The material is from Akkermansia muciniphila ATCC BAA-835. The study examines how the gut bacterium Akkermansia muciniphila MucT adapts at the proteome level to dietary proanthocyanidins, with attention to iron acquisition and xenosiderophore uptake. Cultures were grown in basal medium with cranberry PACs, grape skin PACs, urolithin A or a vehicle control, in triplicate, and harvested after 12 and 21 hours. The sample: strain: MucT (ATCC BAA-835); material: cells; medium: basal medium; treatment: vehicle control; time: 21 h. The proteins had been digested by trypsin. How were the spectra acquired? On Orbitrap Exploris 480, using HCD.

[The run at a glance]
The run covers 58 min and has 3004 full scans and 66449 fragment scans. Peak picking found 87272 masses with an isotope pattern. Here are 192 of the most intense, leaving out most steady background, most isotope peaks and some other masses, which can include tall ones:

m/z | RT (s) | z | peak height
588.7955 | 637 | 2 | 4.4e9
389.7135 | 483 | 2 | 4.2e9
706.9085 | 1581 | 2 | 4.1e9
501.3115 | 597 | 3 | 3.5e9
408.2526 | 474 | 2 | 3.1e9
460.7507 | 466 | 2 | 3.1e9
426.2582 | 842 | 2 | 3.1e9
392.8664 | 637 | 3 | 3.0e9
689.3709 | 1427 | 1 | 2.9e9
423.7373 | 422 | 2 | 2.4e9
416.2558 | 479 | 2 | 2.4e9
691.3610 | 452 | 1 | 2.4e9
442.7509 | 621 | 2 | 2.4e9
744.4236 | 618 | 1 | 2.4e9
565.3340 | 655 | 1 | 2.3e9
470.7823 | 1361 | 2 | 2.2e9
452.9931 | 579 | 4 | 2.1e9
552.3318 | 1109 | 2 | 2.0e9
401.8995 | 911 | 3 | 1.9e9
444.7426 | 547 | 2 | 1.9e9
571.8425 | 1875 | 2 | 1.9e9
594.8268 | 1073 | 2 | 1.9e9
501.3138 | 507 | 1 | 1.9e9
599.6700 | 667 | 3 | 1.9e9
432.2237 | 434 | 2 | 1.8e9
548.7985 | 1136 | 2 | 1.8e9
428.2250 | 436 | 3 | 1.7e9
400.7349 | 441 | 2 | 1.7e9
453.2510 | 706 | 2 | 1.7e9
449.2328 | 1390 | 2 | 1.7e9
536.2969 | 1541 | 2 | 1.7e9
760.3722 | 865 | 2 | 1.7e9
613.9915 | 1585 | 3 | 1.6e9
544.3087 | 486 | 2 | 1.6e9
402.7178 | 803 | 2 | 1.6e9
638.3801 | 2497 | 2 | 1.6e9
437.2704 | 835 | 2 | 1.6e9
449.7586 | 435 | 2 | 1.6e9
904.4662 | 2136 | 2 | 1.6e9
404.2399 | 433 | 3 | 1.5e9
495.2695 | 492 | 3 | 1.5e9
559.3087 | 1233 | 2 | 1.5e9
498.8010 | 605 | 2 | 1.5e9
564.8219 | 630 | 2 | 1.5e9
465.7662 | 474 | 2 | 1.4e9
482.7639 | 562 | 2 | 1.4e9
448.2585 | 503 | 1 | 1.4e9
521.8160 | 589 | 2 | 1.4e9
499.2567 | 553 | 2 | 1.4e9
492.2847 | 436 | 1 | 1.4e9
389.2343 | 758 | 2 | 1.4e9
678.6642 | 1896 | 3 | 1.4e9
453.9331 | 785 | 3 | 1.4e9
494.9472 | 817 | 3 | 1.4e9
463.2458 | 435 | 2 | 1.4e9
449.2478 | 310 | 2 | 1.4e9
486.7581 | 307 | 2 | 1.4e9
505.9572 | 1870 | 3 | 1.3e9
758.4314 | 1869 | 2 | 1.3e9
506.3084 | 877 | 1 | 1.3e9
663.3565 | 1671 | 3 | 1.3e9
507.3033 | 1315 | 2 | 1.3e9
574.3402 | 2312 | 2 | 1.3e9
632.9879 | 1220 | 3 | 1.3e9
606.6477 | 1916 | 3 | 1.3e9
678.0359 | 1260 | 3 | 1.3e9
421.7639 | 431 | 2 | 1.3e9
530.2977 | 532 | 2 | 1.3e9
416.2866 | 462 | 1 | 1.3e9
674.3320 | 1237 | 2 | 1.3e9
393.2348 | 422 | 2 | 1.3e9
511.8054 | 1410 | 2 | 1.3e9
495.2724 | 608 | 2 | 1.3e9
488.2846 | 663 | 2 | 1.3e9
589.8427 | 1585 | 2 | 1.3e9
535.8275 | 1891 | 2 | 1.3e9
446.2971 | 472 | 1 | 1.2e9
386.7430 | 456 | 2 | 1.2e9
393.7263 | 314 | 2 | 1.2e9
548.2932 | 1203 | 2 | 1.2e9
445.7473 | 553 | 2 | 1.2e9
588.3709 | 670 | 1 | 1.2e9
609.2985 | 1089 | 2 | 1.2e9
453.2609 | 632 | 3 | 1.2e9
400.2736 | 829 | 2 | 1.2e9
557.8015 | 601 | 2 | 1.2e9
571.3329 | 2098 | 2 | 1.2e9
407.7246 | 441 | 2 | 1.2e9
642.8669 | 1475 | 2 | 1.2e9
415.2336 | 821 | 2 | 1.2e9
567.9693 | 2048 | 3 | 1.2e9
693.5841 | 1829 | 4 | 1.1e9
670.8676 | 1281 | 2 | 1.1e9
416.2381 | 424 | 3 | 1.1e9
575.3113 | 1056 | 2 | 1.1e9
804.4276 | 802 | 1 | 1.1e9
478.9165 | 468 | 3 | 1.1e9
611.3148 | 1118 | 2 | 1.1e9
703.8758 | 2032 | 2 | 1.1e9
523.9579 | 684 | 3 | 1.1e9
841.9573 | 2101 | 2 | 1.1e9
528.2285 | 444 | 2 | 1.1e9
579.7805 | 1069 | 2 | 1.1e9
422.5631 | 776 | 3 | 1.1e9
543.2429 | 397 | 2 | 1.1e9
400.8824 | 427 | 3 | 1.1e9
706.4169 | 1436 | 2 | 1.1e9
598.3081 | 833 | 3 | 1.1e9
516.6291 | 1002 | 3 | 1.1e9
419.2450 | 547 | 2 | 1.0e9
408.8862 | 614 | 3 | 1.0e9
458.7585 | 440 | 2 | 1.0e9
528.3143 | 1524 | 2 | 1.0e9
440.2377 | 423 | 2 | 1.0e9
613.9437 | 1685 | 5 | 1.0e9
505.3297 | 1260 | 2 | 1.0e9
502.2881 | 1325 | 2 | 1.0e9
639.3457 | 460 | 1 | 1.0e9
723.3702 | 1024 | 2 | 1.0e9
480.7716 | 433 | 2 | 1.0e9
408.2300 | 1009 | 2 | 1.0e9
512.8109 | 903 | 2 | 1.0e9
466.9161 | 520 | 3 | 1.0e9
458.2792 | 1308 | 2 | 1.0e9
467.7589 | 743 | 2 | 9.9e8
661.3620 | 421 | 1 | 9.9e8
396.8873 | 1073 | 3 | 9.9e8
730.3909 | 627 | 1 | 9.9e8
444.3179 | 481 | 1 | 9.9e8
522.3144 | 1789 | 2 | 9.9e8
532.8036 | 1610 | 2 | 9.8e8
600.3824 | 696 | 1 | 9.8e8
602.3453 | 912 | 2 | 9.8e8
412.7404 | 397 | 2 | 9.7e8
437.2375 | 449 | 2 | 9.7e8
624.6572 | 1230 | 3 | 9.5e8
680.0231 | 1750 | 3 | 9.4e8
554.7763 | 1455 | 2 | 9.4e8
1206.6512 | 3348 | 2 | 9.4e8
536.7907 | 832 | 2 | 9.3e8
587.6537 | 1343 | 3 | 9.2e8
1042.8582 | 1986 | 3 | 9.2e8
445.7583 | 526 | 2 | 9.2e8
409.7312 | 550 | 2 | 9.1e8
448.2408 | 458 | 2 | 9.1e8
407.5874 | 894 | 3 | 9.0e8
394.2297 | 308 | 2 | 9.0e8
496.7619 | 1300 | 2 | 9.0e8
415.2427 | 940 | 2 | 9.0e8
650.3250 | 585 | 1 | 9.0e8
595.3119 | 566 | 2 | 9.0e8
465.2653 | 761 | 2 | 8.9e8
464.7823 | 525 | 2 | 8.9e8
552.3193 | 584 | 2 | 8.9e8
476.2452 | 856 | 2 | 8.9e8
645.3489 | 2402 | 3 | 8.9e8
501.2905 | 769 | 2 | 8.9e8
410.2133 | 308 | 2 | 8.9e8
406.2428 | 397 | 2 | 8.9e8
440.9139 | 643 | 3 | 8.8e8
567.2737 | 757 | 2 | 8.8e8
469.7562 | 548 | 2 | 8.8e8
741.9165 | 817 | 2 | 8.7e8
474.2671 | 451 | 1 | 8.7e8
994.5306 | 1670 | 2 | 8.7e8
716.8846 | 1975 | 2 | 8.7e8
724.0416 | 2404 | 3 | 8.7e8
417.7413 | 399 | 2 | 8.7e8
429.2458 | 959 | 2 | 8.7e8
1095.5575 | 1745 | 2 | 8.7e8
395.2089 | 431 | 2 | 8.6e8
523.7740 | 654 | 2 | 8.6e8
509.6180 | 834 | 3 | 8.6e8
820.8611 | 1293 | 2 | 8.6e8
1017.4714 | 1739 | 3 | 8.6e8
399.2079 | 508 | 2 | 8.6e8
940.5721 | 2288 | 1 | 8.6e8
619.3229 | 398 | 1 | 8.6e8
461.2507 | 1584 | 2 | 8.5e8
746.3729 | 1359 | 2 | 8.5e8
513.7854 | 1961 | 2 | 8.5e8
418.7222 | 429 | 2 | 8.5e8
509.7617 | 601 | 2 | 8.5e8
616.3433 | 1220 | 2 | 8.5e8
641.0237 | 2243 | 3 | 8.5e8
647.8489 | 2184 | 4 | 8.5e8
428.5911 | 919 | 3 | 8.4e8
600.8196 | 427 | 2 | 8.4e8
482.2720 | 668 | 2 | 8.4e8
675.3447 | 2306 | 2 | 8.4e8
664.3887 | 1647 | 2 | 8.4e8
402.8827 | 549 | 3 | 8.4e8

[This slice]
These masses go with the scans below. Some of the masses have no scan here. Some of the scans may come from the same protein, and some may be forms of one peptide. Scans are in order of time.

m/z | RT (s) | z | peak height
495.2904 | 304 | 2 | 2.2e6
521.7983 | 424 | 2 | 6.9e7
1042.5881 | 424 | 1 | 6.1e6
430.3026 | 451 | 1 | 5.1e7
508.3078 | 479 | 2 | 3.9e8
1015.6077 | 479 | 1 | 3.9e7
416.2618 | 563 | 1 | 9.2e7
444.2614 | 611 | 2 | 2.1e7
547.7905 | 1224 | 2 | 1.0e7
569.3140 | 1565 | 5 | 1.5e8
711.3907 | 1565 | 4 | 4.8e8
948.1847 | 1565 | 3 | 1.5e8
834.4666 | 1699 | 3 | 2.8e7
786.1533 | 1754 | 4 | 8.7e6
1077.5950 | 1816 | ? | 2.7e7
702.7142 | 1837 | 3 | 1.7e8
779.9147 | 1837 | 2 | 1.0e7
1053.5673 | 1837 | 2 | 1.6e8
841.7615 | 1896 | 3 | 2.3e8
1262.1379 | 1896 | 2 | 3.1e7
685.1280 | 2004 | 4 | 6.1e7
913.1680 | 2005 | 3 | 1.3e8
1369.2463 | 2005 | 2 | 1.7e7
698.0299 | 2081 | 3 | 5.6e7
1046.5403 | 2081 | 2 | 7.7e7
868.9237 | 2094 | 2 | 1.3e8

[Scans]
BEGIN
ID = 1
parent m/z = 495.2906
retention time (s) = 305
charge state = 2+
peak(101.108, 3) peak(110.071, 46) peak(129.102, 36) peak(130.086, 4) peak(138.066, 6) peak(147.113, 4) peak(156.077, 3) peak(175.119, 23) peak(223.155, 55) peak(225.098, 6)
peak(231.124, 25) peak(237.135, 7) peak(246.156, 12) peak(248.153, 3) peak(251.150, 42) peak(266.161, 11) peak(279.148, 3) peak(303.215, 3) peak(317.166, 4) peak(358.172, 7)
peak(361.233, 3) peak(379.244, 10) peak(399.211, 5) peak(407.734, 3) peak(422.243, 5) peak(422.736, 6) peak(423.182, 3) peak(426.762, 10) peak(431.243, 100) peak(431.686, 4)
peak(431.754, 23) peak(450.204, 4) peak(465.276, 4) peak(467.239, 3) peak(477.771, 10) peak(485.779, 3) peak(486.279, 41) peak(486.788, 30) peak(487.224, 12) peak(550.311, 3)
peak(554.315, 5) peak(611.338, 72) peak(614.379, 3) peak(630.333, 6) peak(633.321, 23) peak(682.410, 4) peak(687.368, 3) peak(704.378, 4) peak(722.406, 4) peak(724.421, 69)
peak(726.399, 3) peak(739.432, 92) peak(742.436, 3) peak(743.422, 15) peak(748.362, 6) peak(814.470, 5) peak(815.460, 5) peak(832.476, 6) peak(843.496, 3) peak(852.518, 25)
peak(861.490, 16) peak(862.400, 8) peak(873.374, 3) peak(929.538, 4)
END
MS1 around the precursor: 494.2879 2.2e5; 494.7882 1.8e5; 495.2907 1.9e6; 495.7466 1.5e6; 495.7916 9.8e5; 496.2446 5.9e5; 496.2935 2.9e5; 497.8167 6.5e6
Match: HIGGGHKRK
Confidence: 99%
Peak identities:
101.108	imm K
110.071	imm H
129.102	y1-H2O
130.086	y1-NH3
147.113	y1
223.155	a2
251.150	b2
303.215	y2
422.243	b8++
426.762	y8++
682.410	y6
687.368	b7
722.406	y7-NH3
739.432	y7
852.518	y8

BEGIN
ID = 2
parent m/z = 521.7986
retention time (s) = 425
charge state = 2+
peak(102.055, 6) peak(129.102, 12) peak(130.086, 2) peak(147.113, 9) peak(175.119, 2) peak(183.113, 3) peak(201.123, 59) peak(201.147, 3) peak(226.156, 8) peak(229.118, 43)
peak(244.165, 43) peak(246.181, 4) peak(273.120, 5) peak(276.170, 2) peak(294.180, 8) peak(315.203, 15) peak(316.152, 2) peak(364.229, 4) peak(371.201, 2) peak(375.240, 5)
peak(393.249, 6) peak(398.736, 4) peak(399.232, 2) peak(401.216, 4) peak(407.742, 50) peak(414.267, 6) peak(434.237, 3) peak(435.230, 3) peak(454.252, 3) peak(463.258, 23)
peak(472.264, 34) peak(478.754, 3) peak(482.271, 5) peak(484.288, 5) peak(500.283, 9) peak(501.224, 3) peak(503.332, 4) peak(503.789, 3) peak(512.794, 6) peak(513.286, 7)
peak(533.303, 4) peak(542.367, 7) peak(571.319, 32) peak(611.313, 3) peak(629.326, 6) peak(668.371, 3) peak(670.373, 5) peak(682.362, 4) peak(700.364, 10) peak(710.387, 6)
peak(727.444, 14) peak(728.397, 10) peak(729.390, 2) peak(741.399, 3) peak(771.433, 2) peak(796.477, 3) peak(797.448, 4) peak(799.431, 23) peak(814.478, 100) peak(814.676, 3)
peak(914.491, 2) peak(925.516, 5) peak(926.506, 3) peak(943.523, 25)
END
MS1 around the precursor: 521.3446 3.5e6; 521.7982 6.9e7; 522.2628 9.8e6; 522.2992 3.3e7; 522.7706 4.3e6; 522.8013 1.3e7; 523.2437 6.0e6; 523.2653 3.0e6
Match: VESGQKVAPK
Confidence: 99%
Peak identities:
102.055	imm E
129.102	y1-H2O
130.086	y1-NH3
147.113	y1
201.123	a2
226.156	y2-H2O
229.118	b2
244.165	y2
273.120	internal SGQ
315.203	y3
316.152	b3
364.229	y7++
398.736	y8-H2O++
399.232	y8-NH3++
401.216	internal SGQK
407.742	y8++
414.267	y4
463.258	y9-H2O++
472.264	y9++
512.794	prec-H2O++
513.286	prec-NH3++
542.367	y5
611.313	b6-H2O
629.326	b6
710.387	b7-H2O
727.444	y7
728.397	b7
771.433	a8
797.448	y8-NH3
799.431	b8
814.478	y8
925.516	y9-H2O
943.523	y9

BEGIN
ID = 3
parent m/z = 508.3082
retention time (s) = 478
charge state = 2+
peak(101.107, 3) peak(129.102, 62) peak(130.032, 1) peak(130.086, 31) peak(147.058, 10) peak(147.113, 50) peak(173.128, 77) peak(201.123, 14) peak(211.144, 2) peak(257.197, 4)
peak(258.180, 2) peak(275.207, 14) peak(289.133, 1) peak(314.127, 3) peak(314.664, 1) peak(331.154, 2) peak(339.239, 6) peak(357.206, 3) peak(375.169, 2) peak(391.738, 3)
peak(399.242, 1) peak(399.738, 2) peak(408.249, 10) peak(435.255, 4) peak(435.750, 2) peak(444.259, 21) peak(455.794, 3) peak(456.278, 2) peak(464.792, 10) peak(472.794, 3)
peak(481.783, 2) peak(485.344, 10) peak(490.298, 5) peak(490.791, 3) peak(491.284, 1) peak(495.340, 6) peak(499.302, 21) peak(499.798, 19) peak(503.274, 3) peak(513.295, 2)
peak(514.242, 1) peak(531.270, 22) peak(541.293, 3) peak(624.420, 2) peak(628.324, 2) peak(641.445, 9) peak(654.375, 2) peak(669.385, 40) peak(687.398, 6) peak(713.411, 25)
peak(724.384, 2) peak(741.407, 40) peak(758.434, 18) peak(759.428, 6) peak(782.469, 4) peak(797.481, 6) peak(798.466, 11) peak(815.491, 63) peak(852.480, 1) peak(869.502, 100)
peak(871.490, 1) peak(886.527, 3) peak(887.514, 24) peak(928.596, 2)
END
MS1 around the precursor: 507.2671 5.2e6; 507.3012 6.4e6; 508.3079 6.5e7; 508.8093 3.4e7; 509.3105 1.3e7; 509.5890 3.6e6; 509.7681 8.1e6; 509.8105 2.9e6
Match: SLC(+71.04)RPLKK
Confidence: 90%
Peak identities:
101.107	imm K
129.102	y1-H2O
130.086	y1-NH3
147.113	y1
173.128	a2
201.123	b2
211.144	internal PL
257.197	y2-H2O
258.180	y2-NH3
275.207	y2
314.664	b5++
331.154	internal C(+71.04)R
339.239	internal PLK
375.169	b3
399.738	y6-NH3++
408.249	y6++
435.255	b7++
456.278	y7-NH3++
464.792	y7++
485.344	y4
495.340	internal RPLK
499.302	prec-H2O++
499.798	prec-NH3++
503.274	a4
514.242	b4-NH3
531.270	b4
541.293	internal LC(+71.04)RP
624.420	y5-NH3
628.324	b5
641.445	y5
713.411	a6
724.384	b6-NH3
741.407	b6
798.466	y6-NH3
815.491	y6
852.480	b7-NH3
869.502	b7

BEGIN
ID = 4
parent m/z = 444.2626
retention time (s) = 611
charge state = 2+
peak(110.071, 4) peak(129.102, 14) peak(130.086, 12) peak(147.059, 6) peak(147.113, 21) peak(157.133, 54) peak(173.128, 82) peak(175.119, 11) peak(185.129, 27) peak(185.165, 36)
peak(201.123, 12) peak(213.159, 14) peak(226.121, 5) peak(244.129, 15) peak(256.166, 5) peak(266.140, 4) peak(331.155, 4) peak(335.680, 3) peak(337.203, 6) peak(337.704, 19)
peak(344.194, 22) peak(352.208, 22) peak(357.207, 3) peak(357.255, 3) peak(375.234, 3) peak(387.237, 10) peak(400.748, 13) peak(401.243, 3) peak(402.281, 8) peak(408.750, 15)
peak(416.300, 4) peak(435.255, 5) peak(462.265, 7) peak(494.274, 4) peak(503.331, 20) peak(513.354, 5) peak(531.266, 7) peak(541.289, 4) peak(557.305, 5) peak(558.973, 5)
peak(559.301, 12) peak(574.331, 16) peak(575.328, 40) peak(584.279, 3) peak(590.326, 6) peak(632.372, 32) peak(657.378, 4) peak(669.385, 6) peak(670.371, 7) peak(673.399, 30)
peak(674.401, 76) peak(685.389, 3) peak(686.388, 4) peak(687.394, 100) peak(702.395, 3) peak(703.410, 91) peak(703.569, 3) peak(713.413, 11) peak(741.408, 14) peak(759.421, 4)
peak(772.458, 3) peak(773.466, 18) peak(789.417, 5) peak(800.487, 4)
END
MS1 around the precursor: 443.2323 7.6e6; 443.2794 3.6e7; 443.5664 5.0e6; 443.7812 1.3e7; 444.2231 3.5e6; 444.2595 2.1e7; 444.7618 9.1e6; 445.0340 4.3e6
Compared with scan 3, this peptide measures about 128.09 Da lighter. The peaks in common include that scan's b2, b4, b6 and y1. Shifted by that mass, divided by the ion's charge: that scan's y4 to 357.255 (y3 here), y5 to 513.354 (y4 here), y6 to 687.394 (y5 here), y7++ to 400.748 (y6++ here).
Match: SLC(+71.04)RPLK
Confidence: 90%
Peak identities:
129.102	y1-H2O
130.086	y1-NH3
147.113	y1
173.128	a2
201.123	b2
266.140	b4++
357.255	y3
400.748	y6++
435.255	prec-H2O++
513.354	y4
531.266	b4
541.289	internal LC(+71.04)RP
670.371	y5-NH3
687.394	y5
713.413	a6
741.408	b6
800.487	y6

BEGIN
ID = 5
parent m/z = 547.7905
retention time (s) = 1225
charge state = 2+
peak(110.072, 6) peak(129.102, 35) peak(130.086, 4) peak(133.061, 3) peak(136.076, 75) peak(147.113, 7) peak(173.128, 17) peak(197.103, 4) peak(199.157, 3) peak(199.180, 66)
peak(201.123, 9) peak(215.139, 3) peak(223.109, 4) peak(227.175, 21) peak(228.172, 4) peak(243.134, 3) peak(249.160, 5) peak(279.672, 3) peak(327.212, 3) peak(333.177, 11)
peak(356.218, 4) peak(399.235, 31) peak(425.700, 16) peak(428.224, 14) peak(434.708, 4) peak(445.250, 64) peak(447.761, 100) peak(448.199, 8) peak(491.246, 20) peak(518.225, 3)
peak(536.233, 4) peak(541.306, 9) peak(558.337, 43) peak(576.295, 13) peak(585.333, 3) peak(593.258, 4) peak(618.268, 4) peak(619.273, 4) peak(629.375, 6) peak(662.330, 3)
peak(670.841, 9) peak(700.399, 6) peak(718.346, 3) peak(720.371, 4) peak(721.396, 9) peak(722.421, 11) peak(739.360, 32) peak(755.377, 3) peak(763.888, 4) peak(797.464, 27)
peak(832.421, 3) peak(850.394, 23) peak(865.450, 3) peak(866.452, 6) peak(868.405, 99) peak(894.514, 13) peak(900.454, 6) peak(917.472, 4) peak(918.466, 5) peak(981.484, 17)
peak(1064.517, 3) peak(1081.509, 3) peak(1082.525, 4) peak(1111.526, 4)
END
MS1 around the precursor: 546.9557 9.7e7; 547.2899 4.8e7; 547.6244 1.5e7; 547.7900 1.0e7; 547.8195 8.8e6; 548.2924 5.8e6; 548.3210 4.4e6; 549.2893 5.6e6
Match: LIEYKDGEK
Confidence: 99%
Peak identities:
129.102	y1-H2O
130.086	y1-NH3
136.076	imm Y
147.113	y1
199.180	a2
215.139	internal IE-CO
227.175	b2
243.134	internal IE
333.177	y3
356.218	b3
425.700	y7-H2O++
434.708	y7++
448.199	y4
491.246	y8++
536.233	internal EYKD
576.295	y5
629.375	b5-H2O
739.360	y6
850.394	y7-H2O
868.405	y7
981.484	y8

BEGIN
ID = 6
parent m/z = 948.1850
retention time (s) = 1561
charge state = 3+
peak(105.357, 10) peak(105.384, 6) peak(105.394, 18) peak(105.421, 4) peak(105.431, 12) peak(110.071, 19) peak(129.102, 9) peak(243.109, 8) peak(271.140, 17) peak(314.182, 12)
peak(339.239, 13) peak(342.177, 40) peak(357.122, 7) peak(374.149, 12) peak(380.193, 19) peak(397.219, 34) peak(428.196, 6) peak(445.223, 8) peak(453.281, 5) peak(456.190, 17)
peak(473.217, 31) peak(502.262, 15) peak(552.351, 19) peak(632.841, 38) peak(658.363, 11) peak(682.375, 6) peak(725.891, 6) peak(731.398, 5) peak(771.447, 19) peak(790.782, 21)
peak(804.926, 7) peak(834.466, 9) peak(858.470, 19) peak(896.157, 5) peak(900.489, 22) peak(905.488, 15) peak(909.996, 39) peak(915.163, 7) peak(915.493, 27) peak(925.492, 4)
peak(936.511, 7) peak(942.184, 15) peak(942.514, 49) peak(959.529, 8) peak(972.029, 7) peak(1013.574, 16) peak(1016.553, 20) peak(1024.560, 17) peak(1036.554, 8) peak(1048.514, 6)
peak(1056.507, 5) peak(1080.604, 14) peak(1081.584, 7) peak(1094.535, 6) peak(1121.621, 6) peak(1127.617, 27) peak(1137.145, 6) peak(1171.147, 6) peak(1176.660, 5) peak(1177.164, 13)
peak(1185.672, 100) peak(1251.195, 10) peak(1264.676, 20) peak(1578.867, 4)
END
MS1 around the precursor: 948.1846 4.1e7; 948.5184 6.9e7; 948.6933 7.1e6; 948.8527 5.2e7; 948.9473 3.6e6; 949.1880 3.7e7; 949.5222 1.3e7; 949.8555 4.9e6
Match: VGNAMPLKNVPLGTSVHNIEIRPGSGGK
Confidence: 99%
Peak identities:
110.071	imm H
129.102	a2
243.109	internal GNA
271.140	b3
314.182	a4
339.239	internal PLK
342.177	b4
374.149	internal GNAM
397.219	b8-H2O++
445.223	a5
453.281	internal PLKN
456.190	b5-NH3
473.217	b5
502.262	y6
552.351	internal PLKNV
632.841	y12++
658.363	y7
682.375	y13++
725.891	y14++
731.398	b15-H2O++
771.447	y8
804.926	y16++
858.470	b17++
896.157	y26+++
900.489	y9
909.996	y18++
915.163	y27+++
915.493	b18++
925.492	b9
942.184	prec-H2O+++
942.514	prec-NH3+++
959.529	y19++
972.029	b19++
1013.574	y10
1016.553	y20++
1024.560	b10
1036.554	b20++
1080.604	y21++
1121.621	b11
1127.617	y11
1137.145	y22++
1171.147	b22++
1176.660	y23-H2O++
1177.164	y23-NH3++
1185.672	y23++
1251.195	y24++
1264.676	y12
1578.867	b16

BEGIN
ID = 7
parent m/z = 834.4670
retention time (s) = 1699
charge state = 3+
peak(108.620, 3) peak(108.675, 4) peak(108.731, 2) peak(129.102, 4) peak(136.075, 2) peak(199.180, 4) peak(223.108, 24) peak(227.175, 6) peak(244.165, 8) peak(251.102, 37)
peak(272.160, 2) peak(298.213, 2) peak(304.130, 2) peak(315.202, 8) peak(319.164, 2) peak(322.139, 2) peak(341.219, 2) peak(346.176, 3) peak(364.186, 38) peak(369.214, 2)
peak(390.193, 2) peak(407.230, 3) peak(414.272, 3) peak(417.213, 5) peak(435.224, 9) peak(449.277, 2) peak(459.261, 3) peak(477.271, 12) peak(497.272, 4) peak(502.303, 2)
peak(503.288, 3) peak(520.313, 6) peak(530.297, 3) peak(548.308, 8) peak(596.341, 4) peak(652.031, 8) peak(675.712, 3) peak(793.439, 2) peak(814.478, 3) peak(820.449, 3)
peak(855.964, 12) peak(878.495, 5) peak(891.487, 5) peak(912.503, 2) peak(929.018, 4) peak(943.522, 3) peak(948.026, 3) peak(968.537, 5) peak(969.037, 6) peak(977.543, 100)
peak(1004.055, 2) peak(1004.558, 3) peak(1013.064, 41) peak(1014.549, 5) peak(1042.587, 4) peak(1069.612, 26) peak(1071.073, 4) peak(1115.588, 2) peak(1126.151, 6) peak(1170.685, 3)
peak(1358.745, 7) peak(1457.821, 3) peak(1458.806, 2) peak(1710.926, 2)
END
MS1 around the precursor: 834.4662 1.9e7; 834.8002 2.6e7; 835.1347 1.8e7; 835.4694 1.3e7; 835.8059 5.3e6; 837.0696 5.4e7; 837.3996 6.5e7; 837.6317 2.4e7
Compared with scan 2, the neutral mass is about 1458.80 Da heavier. Shared peaks include scan 2's y2, y3, y4, y8 and y9.
Match: SYILAPTGLQVGMKVESGQKVAPK
Confidence: 99%
Peak identities:
129.102	y1-H2O
136.075	imm Y
199.180	internal IL-CO
223.108	a2
227.175	internal IL
244.165	y2
251.102	b2
272.160	internal TGL
298.213	internal ILA
315.202	y3
341.219	internal LQV
346.176	b3-H2O
364.186	b3
369.214	internal PTGL
414.272	y4
449.277	a4
459.261	b4-H2O
477.271	b4
497.272	internal PTGLQ
520.313	a5
530.297	b5-H2O
548.308	b5
596.341	internal PTGLQV
793.439	y15++
814.478	y8
878.495	y17++
929.018	y18++
943.522	y9
968.537	y19-H2O++
969.037	y19-NH3++
977.543	y19++
1004.055	y20-H2O++
1004.558	y20-H2O++ M+1
1013.064	y20++
1042.587	y10
1069.612	y21++
1126.151	y22++
1170.685	y11
1358.745	y13
1457.821	y14

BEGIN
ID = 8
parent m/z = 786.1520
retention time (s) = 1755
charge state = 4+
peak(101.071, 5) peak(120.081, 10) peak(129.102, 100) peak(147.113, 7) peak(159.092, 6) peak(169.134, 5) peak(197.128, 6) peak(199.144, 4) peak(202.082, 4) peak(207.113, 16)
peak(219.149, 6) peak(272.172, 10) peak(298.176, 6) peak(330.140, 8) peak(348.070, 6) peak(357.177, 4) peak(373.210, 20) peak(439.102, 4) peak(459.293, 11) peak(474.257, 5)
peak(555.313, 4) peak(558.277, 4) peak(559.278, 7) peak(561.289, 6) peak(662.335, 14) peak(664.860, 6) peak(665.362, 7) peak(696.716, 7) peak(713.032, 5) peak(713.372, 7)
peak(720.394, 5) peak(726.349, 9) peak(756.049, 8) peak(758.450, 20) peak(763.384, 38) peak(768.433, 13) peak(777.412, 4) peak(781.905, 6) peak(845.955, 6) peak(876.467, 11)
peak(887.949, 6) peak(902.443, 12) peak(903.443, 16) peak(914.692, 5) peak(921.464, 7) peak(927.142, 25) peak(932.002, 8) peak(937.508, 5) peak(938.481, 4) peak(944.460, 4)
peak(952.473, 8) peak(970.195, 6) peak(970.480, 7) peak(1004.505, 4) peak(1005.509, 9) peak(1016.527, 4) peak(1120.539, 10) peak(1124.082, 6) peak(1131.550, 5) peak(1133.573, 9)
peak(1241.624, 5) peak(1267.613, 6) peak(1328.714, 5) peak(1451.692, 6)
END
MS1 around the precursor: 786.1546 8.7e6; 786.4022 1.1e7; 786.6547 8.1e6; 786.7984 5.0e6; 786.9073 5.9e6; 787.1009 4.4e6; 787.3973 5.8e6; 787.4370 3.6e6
Match: SFKPVTPSNRYKVWPSFDEITTSTPEK
Confidence: 99%
Peak identities:
120.081	imm F
129.102	y1-H2O
147.113	y1
159.092	imm W
207.113	a2
298.176	internal PVT
373.210	y3
474.257	y4
561.289	y5
662.335	y6
713.032	b18+++
713.372	b18+++ M+1
726.349	y13++
756.049	b19+++
763.384	y7
781.905	prec-NH3++++
845.955	b14++
876.467	y8
927.142	y24+++
1005.509	y9
1120.539	y10
1133.573	b19++
1241.624	y21++
1267.613	y11
1451.692	y13

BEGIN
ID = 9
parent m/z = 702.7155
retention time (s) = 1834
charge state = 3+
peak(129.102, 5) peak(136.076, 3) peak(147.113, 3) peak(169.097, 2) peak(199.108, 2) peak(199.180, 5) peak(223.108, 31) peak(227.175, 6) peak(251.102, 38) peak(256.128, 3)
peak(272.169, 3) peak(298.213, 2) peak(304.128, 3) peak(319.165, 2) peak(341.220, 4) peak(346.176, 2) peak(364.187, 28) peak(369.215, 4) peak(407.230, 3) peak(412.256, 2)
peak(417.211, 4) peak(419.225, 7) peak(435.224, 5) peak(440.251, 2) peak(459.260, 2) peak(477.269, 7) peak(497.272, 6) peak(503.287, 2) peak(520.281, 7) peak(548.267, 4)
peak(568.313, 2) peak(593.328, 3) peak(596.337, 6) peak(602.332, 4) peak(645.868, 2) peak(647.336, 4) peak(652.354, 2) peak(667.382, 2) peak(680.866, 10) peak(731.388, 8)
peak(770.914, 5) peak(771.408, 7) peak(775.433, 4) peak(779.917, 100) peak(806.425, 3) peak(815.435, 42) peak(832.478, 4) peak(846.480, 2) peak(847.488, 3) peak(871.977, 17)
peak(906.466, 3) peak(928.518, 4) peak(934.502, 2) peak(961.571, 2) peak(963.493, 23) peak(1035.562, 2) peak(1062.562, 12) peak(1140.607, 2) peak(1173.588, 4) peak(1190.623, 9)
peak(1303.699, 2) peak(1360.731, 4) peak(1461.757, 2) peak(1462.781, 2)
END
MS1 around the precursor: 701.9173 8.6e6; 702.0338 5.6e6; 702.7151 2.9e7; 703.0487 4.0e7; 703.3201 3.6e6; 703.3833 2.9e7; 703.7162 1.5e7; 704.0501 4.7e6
Relative to scan 7, the neutral mass is about 395.25 Da lighter. Recurring here: scan 7's b2, b3 and b4. Shifted by that mass: scan 7's y8 to 419.225 (y4 here), y9 to 548.267 (y5 here), y10 to 647.336 (y6 here), y11 to 775.433 (y7 here), y13 to 963.493 (y9 here).
Match: SYILAPTGLQVGMKVESGQK
Confidence: 99%
Peak identities:
129.102	y1-H2O
136.076	imm Y
147.113	y1
169.097	internal AP
199.108	internal PT
199.180	internal IL-CO
223.108	a2
227.175	internal IL
251.102	b2
256.128	internal PTG
298.213	internal ILA
341.220	internal LQV
346.176	b3-H2O
364.187	b3
369.215	internal PTGL
419.225	y4
459.260	b4-H2O
477.269	b4
497.272	internal PTGLQ
548.267	y5
596.337	internal PTGLQV
647.336	y6
652.354	y12++
680.866	y13++
731.388	y14++
770.914	y15-H2O++
771.408	y15-NH3++
775.433	y7
779.917	y15++
806.425	y16-H2O++
815.435	y16++
871.977	y17++
906.466	y8
928.518	y18++
963.493	y9
1062.562	y10
1173.588	y11-NH3
1190.623	y11
1303.699	y12
1360.731	y13

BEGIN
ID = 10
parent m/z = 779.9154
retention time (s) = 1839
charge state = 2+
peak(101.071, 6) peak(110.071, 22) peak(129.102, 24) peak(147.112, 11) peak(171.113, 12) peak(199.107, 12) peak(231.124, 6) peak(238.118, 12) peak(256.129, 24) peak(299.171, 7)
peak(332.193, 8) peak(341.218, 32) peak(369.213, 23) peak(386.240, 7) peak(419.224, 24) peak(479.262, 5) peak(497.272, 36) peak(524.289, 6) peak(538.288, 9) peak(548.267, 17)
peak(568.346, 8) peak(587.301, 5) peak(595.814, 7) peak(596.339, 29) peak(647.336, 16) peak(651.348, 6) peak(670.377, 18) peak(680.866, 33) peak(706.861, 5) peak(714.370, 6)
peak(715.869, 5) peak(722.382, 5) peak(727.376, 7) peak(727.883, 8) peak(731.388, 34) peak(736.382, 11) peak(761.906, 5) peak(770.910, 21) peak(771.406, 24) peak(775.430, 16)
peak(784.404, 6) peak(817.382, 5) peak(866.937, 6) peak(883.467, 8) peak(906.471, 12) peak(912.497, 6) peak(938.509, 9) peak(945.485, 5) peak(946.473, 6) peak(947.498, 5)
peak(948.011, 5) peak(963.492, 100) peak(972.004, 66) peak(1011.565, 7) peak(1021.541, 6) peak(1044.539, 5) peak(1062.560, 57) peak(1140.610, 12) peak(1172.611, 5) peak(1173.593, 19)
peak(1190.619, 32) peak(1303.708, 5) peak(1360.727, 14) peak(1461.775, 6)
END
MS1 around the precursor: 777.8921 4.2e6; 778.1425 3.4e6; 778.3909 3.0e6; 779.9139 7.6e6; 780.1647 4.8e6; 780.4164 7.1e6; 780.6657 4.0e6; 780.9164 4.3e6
Compared with scan 9, this peptide measures about 547.31 Da lighter. The two peak together, so the shorter may have broken off the longer in the ion source. The peaks in common include that scan's y8, y9, y10, y11, y12, y13, y13++ and y14++.
Match: PTGLQVGMKVESGQK
Confidence: 99%
Peak identities:
101.071	imm Q
129.102	y1-H2O
147.112	y1
171.113	a2
199.107	b2
238.118	b3-H2O
256.129	b3
299.171	internal GLQ
332.193	y3
341.218	a4
369.213	b4
419.224	y4
479.262	b5-H2O
497.272	b5
548.267	y5
568.346	a6
587.301	y11-NH3++
595.814	y11++
596.339	b6
647.336	y6
680.866	y13++
706.861	b14++
722.382	y14-H2O++
731.388	y14++
770.910	prec-H2O++
771.406	prec-NH3++
775.430	y7
784.404	b8
906.471	y8
912.497	b9
945.485	y9-H2O
946.473	y9-NH3
963.492	y9
1011.565	b10
1062.560	y10
1140.610	b11
1172.611	y11-H2O
1173.593	y11-NH3
1190.619	y11
1303.708	y12
1360.727	y13
1461.775	y14

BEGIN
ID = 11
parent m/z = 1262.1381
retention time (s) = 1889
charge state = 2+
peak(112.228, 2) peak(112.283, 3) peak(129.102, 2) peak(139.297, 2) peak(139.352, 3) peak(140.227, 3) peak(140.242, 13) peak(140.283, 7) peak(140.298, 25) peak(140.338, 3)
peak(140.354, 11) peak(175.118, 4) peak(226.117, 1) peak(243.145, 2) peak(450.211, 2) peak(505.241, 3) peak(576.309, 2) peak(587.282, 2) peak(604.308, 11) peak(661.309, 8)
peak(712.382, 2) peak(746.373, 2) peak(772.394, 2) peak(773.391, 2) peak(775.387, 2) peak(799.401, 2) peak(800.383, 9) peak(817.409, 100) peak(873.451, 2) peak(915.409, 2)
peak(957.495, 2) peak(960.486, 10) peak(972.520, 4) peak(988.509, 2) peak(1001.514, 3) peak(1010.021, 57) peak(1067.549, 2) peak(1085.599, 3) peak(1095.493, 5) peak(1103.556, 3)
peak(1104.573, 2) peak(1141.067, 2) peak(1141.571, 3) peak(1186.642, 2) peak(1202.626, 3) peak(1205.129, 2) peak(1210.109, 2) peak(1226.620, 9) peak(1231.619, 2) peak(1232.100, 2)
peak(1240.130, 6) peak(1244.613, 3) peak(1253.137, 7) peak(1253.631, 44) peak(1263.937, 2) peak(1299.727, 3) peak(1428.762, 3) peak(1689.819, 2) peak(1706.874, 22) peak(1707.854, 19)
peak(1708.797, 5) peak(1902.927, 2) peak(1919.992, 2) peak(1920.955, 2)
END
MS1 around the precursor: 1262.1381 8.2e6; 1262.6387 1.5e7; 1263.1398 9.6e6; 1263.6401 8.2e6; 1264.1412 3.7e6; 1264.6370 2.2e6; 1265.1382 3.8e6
Match: NKFDVPATVLTIEYDPNRTC(+71.04)R
Confidence: 75%
Peak identities:
175.118	y1
226.117	b2-NH3
243.145	b2
450.211	y3
505.241	b4
587.282	b5-NH3
604.308	b5
772.394	b7
799.401	y6-H2O
800.383	y6-NH3
817.409	y6
873.451	b8
915.409	y7-NH3
960.486	y16++
972.520	b9
1001.514	y17-NH3++
1010.021	y17++
1067.549	y18++
1085.599	b10
1095.493	y8
1141.067	y19++
1141.571	y19++ M+1
1186.642	b11
1205.129	y20++
1253.137	prec-H2O++
1253.631	prec-NH3++
1299.727	b12
1428.762	b13
1689.819	b15-NH3
1706.874	b15
1902.927	y16-NH3
1919.992	y16

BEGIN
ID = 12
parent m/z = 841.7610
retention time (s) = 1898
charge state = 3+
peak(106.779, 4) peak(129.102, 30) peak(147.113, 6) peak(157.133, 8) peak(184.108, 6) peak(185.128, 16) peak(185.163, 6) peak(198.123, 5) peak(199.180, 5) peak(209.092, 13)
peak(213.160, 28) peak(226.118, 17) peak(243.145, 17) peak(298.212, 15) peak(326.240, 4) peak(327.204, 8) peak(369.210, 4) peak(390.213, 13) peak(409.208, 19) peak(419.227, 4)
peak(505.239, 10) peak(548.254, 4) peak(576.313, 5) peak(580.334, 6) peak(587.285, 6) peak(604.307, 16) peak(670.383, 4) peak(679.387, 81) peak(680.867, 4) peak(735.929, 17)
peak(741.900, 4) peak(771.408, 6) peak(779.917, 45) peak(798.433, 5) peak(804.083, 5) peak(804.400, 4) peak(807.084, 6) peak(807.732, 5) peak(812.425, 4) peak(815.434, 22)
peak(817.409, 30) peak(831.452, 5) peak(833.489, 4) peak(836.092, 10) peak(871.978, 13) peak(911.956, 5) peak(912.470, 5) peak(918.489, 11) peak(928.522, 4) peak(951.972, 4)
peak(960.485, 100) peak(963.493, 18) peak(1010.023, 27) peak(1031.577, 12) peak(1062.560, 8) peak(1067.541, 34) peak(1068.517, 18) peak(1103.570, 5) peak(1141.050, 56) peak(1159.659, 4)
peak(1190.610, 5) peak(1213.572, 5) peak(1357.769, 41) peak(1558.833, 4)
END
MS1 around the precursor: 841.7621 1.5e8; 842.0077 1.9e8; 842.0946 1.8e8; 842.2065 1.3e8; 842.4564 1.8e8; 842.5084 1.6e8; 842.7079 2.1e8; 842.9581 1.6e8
Match: NKFDVPATVLTIEYDPNRTC(+71.04)R
Confidence: 35%
Peak identities:
213.160	internal VL
226.118	b2-NH3
243.145	b2
369.210	internal VPAT
390.213	b3
409.208	y6++
505.239	b4
548.254	y8++
576.313	a5
587.285	b5-NH3
604.307	b5
817.409	y6
836.092	prec-NH3+++
911.956	y15++
951.972	y16-NH3++
960.485	y16++
1010.023	y17++
1067.541	y18++

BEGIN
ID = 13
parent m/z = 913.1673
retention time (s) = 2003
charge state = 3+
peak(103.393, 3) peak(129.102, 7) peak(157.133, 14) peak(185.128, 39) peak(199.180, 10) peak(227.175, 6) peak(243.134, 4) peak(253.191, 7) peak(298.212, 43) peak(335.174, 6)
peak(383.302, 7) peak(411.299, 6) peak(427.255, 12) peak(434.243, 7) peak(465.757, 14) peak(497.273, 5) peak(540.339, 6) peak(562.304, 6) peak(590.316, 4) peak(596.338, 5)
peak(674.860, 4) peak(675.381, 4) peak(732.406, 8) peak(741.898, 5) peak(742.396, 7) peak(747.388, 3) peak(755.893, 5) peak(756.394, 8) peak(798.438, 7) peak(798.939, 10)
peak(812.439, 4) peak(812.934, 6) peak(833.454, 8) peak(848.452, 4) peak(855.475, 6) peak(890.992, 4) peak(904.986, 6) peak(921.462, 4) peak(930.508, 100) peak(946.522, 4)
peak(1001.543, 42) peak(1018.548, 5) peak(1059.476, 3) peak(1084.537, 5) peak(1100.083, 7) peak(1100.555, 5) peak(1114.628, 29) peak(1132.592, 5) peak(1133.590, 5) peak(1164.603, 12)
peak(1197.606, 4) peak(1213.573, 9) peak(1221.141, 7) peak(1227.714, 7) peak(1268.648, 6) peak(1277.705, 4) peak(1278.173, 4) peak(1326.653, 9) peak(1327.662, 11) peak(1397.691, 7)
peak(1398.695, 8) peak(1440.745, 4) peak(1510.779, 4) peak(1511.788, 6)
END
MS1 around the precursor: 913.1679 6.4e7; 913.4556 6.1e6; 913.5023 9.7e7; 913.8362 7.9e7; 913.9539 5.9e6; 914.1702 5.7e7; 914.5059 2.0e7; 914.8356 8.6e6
Match: IALIEYKDGEKSYILAPTGLQVGMK
Confidence: 99%
Peak identities:
129.102	y1-H2O
157.133	a2
185.128	b2
199.180	internal LI-CO
227.175	internal LI
243.134	internal IE
298.212	b3
335.174	y3
383.302	a4
411.299	b4
427.255	internal ALIE
434.243	y4
465.757	y9++
497.273	internal PTGLQ
540.339	b5
562.304	y5
596.338	internal PTGLQV
675.381	y6
732.406	y7
755.893	b13++
756.394	b13++ M+1
812.439	b14++
812.934	b14++ M+1
833.454	y8
930.508	y9
946.522	b8
1001.543	y10
1114.628	y11
1132.592	b10
1133.590	b10 M+1
1227.714	y12
1510.779	b13
1511.788	b13 M+1

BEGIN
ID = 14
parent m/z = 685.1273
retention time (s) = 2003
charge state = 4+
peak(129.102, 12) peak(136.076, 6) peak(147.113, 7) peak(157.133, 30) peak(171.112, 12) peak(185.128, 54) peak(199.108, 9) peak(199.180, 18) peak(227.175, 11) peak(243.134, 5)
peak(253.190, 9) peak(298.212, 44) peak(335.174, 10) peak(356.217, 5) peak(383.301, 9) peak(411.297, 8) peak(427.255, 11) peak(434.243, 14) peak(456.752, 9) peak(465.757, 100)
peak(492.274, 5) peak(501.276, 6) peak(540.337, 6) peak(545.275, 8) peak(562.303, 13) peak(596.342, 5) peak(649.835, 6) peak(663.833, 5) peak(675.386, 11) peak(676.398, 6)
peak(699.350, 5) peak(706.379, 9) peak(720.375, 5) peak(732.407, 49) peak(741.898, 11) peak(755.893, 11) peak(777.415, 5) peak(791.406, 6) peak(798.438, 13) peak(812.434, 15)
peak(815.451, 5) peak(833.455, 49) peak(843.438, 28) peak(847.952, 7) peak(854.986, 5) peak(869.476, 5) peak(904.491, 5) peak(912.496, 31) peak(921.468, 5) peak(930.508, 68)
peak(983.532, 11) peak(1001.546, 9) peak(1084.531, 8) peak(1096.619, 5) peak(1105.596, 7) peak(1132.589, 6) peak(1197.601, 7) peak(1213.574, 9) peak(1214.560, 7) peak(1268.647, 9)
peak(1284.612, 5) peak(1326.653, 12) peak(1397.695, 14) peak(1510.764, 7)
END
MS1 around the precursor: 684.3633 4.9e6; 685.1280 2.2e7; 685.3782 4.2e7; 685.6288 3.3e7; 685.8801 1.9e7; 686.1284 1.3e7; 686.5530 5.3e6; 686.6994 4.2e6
Same neutral mass as scan 13, in a different charge state and at about the same time. The peaks in common include scan 13's y4, y5, y6, y7, y8, y9, y9++ and y10.
Match: IALIEYKDGEKSYILAPTGLQVGMK
Confidence: 99%
Peak identities:
129.102	y1-H2O
136.076	imm Y
147.113	y1
157.133	a2
171.112	internal GL
185.128	b2
199.108	internal PT
199.180	internal LI-CO
227.175	internal LI
243.134	internal IE
298.212	b3
335.174	y3
356.217	internal LIE
383.301	a4
411.297	b4
427.255	internal ALIE
434.243	y4
456.752	y9-H2O++
465.757	y9++
492.274	y10-H2O++
501.276	y10++
540.337	b5
545.275	y5-NH3
562.303	y5
596.342	internal PTGLQV
675.386	y6
732.407	y7
755.893	b13++
812.434	b14++
815.451	y8-H2O
833.455	y8
904.491	b16++
912.496	y9-H2O
930.508	y9
983.532	y10-H2O
1001.546	y10
1096.619	y11-H2O
1132.589	b10

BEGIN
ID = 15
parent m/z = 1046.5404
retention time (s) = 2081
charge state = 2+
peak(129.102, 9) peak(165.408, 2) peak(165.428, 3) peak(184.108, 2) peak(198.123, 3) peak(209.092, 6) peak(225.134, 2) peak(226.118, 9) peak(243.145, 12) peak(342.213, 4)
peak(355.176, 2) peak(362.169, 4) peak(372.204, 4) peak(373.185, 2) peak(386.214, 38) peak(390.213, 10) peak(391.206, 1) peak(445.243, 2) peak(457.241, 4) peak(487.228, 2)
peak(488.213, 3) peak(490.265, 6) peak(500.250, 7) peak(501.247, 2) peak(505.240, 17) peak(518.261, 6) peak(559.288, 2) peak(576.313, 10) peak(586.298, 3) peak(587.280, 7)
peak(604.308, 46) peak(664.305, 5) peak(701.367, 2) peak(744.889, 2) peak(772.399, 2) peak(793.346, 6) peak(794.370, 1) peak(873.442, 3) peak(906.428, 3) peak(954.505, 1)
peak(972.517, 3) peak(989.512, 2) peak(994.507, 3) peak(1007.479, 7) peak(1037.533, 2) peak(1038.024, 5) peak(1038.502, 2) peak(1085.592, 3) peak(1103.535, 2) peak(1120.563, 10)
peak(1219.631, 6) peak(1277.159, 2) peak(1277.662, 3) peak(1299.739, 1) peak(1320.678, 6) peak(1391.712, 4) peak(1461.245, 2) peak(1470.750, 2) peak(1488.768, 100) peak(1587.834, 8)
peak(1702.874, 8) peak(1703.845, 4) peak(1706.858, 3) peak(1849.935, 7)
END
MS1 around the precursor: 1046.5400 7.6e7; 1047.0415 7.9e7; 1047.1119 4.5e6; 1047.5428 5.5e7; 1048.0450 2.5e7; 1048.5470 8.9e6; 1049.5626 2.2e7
Match: NKFDVPATVLTIEYDPNR
Confidence: 99%
Peak identities:
225.134	b2-H2O
226.118	b2-NH3
243.145	b2
362.169	internal FDV
372.204	b3-H2O
373.185	b3-NH3
386.214	y3
390.213	b3
487.228	b4-H2O
488.213	b4-NH3
490.265	internal KFDV
505.240	b4
576.313	a5
586.298	b5-H2O
587.280	b5-NH3
604.308	b5
664.305	y5
701.367	b6
744.889	y13++
772.399	b7
793.346	y6
873.442	b8
906.428	y7
954.505	b9-H2O
972.517	b9
989.512	y17++
1007.479	y8
1037.533	prec-H2O++
1038.024	prec-NH3++
1085.592	b10
1103.535	y9-NH3
1120.563	y9
1219.631	y10
1299.739	b12
1320.678	y11
1391.712	y12
1470.750	y13-H2O
1488.768	y13
1587.834	y14
1702.874	y15
1706.858	b15
1849.935	y16

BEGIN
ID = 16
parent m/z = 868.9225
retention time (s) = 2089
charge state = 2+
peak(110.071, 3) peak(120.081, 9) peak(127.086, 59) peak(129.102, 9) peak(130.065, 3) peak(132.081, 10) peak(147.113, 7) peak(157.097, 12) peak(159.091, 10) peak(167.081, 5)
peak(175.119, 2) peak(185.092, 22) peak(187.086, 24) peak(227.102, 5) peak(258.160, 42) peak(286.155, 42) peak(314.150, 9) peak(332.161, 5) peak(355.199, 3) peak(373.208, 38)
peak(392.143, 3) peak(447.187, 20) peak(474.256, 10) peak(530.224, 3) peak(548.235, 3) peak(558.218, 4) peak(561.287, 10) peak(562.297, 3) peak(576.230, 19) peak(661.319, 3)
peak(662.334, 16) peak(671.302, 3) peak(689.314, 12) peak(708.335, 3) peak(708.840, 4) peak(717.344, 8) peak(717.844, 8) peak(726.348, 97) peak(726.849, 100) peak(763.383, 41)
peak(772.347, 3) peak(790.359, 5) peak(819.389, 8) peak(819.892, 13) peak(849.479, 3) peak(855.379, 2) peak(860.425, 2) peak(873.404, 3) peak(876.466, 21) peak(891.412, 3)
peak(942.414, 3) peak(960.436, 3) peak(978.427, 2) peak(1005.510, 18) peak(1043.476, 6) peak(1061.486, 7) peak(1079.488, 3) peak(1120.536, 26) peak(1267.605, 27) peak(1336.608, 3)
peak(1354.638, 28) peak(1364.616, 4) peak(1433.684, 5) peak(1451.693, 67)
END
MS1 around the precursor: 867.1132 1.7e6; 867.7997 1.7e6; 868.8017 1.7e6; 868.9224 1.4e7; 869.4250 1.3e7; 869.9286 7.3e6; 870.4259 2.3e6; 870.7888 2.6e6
Against scan 8, the neutral mass is about 1404.75 Da lighter. The peaks in common include scan 8's y6, y7, y8, y9, y10, y11, y13 and y13++.
Match: VWPSFDEITTSTPEK
Confidence: 99%
Peak identities:
120.081	imm F
129.102	y1-H2O
147.113	y1
157.097	internal PS-CO
159.091	imm W
167.081	internal PS-H2O
185.092	internal PS
227.102	internal PE
258.160	a2
286.155	b2
314.150	internal PSF-H2O
332.161	internal PSF
355.199	y3-H2O
373.208	y3
392.143	internal FDE
447.187	internal PSFD
474.256	y4
561.287	y5
576.230	internal PSFDE
662.334	y6
689.314	internal PSFDEI
717.344	y13-H2O++
717.844	y13-H2O++ M+1
726.348	y13++
726.849	y13++ M+1
763.383	y7
819.389	y14++
819.892	y14++ M+1
876.466	y8
1005.510	y9
1120.536	y10
1267.605	y11
1354.638	y12
1433.684	y13-H2O
1451.693	y13

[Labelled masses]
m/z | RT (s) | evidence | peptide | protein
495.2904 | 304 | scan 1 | HIGGGHKRK | rplB
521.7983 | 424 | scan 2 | VESGQKVAPK | rplB
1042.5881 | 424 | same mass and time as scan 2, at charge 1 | VESGQKVAPK | rplB
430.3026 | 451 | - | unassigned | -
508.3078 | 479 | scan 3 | SLC(+71.04)RPLKK | rplB
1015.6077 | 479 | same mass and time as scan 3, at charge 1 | SLC(+71.04)RPLKK | rplB
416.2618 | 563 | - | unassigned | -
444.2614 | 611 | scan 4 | SLC(+71.04)RPLK | rplB
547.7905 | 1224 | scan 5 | LIEYKDGEK | rplB
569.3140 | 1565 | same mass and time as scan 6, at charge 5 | VGNAMPLKNVPLGTSVHNIEIRPGSGGK | rplB
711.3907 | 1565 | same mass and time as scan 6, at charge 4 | VGNAMPLKNVPLGTSVHNIEIRPGSGGK | rplB
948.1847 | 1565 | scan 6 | VGNAMPLKNVPLGTSVHNIEIRPGSGGK | rplB
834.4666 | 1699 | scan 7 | SYILAPTGLQVGMKVESGQKVAPK | rplB
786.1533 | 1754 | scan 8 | SFKPVTPSNRYKVWPSFDEITTSTPEK | rplB
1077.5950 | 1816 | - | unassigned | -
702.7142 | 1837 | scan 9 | SYILAPTGLQVGMKVESGQK | rplB
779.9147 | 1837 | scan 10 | PTGLQVGMKVESGQK | rplB
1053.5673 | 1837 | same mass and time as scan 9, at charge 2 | SYILAPTGLQVGMKVESGQK | rplB
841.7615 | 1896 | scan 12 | NKFDVPATVLTIEYDPNRTC(+71.04)R (only a guess) | rplB, if the peptide is right
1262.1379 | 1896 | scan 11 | NKFDVPATVLTIEYDPNRTC(+71.04)R (uncertain) | rplB, if the peptide is right
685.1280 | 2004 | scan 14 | IALIEYKDGEKSYILAPTGLQVGMK | rplB
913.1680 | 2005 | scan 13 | IALIEYKDGEKSYILAPTGLQVGMK | rplB
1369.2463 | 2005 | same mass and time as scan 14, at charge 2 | IALIEYKDGEKSYILAPTGLQVGMK | rplB
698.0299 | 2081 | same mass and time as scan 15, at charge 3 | NKFDVPATVLTIEYDPNR | rplB
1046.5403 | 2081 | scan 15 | NKFDVPATVLTIEYDPNR | rplB
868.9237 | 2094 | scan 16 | VWPSFDEITTSTPEK | rplB

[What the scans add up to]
- Scans 1, 2, 3, 4, 5, 6, 7, 8, 9, 10, 13, 14, 15 and 16: 13 peptides of Large ribosomal subunit protein uL2 (rplB, B2UMT7). These scans cover residues 5-39, 53-61, 70-87 and 91-153 of its 278 residues. Scans 11 and 12 may belong here too.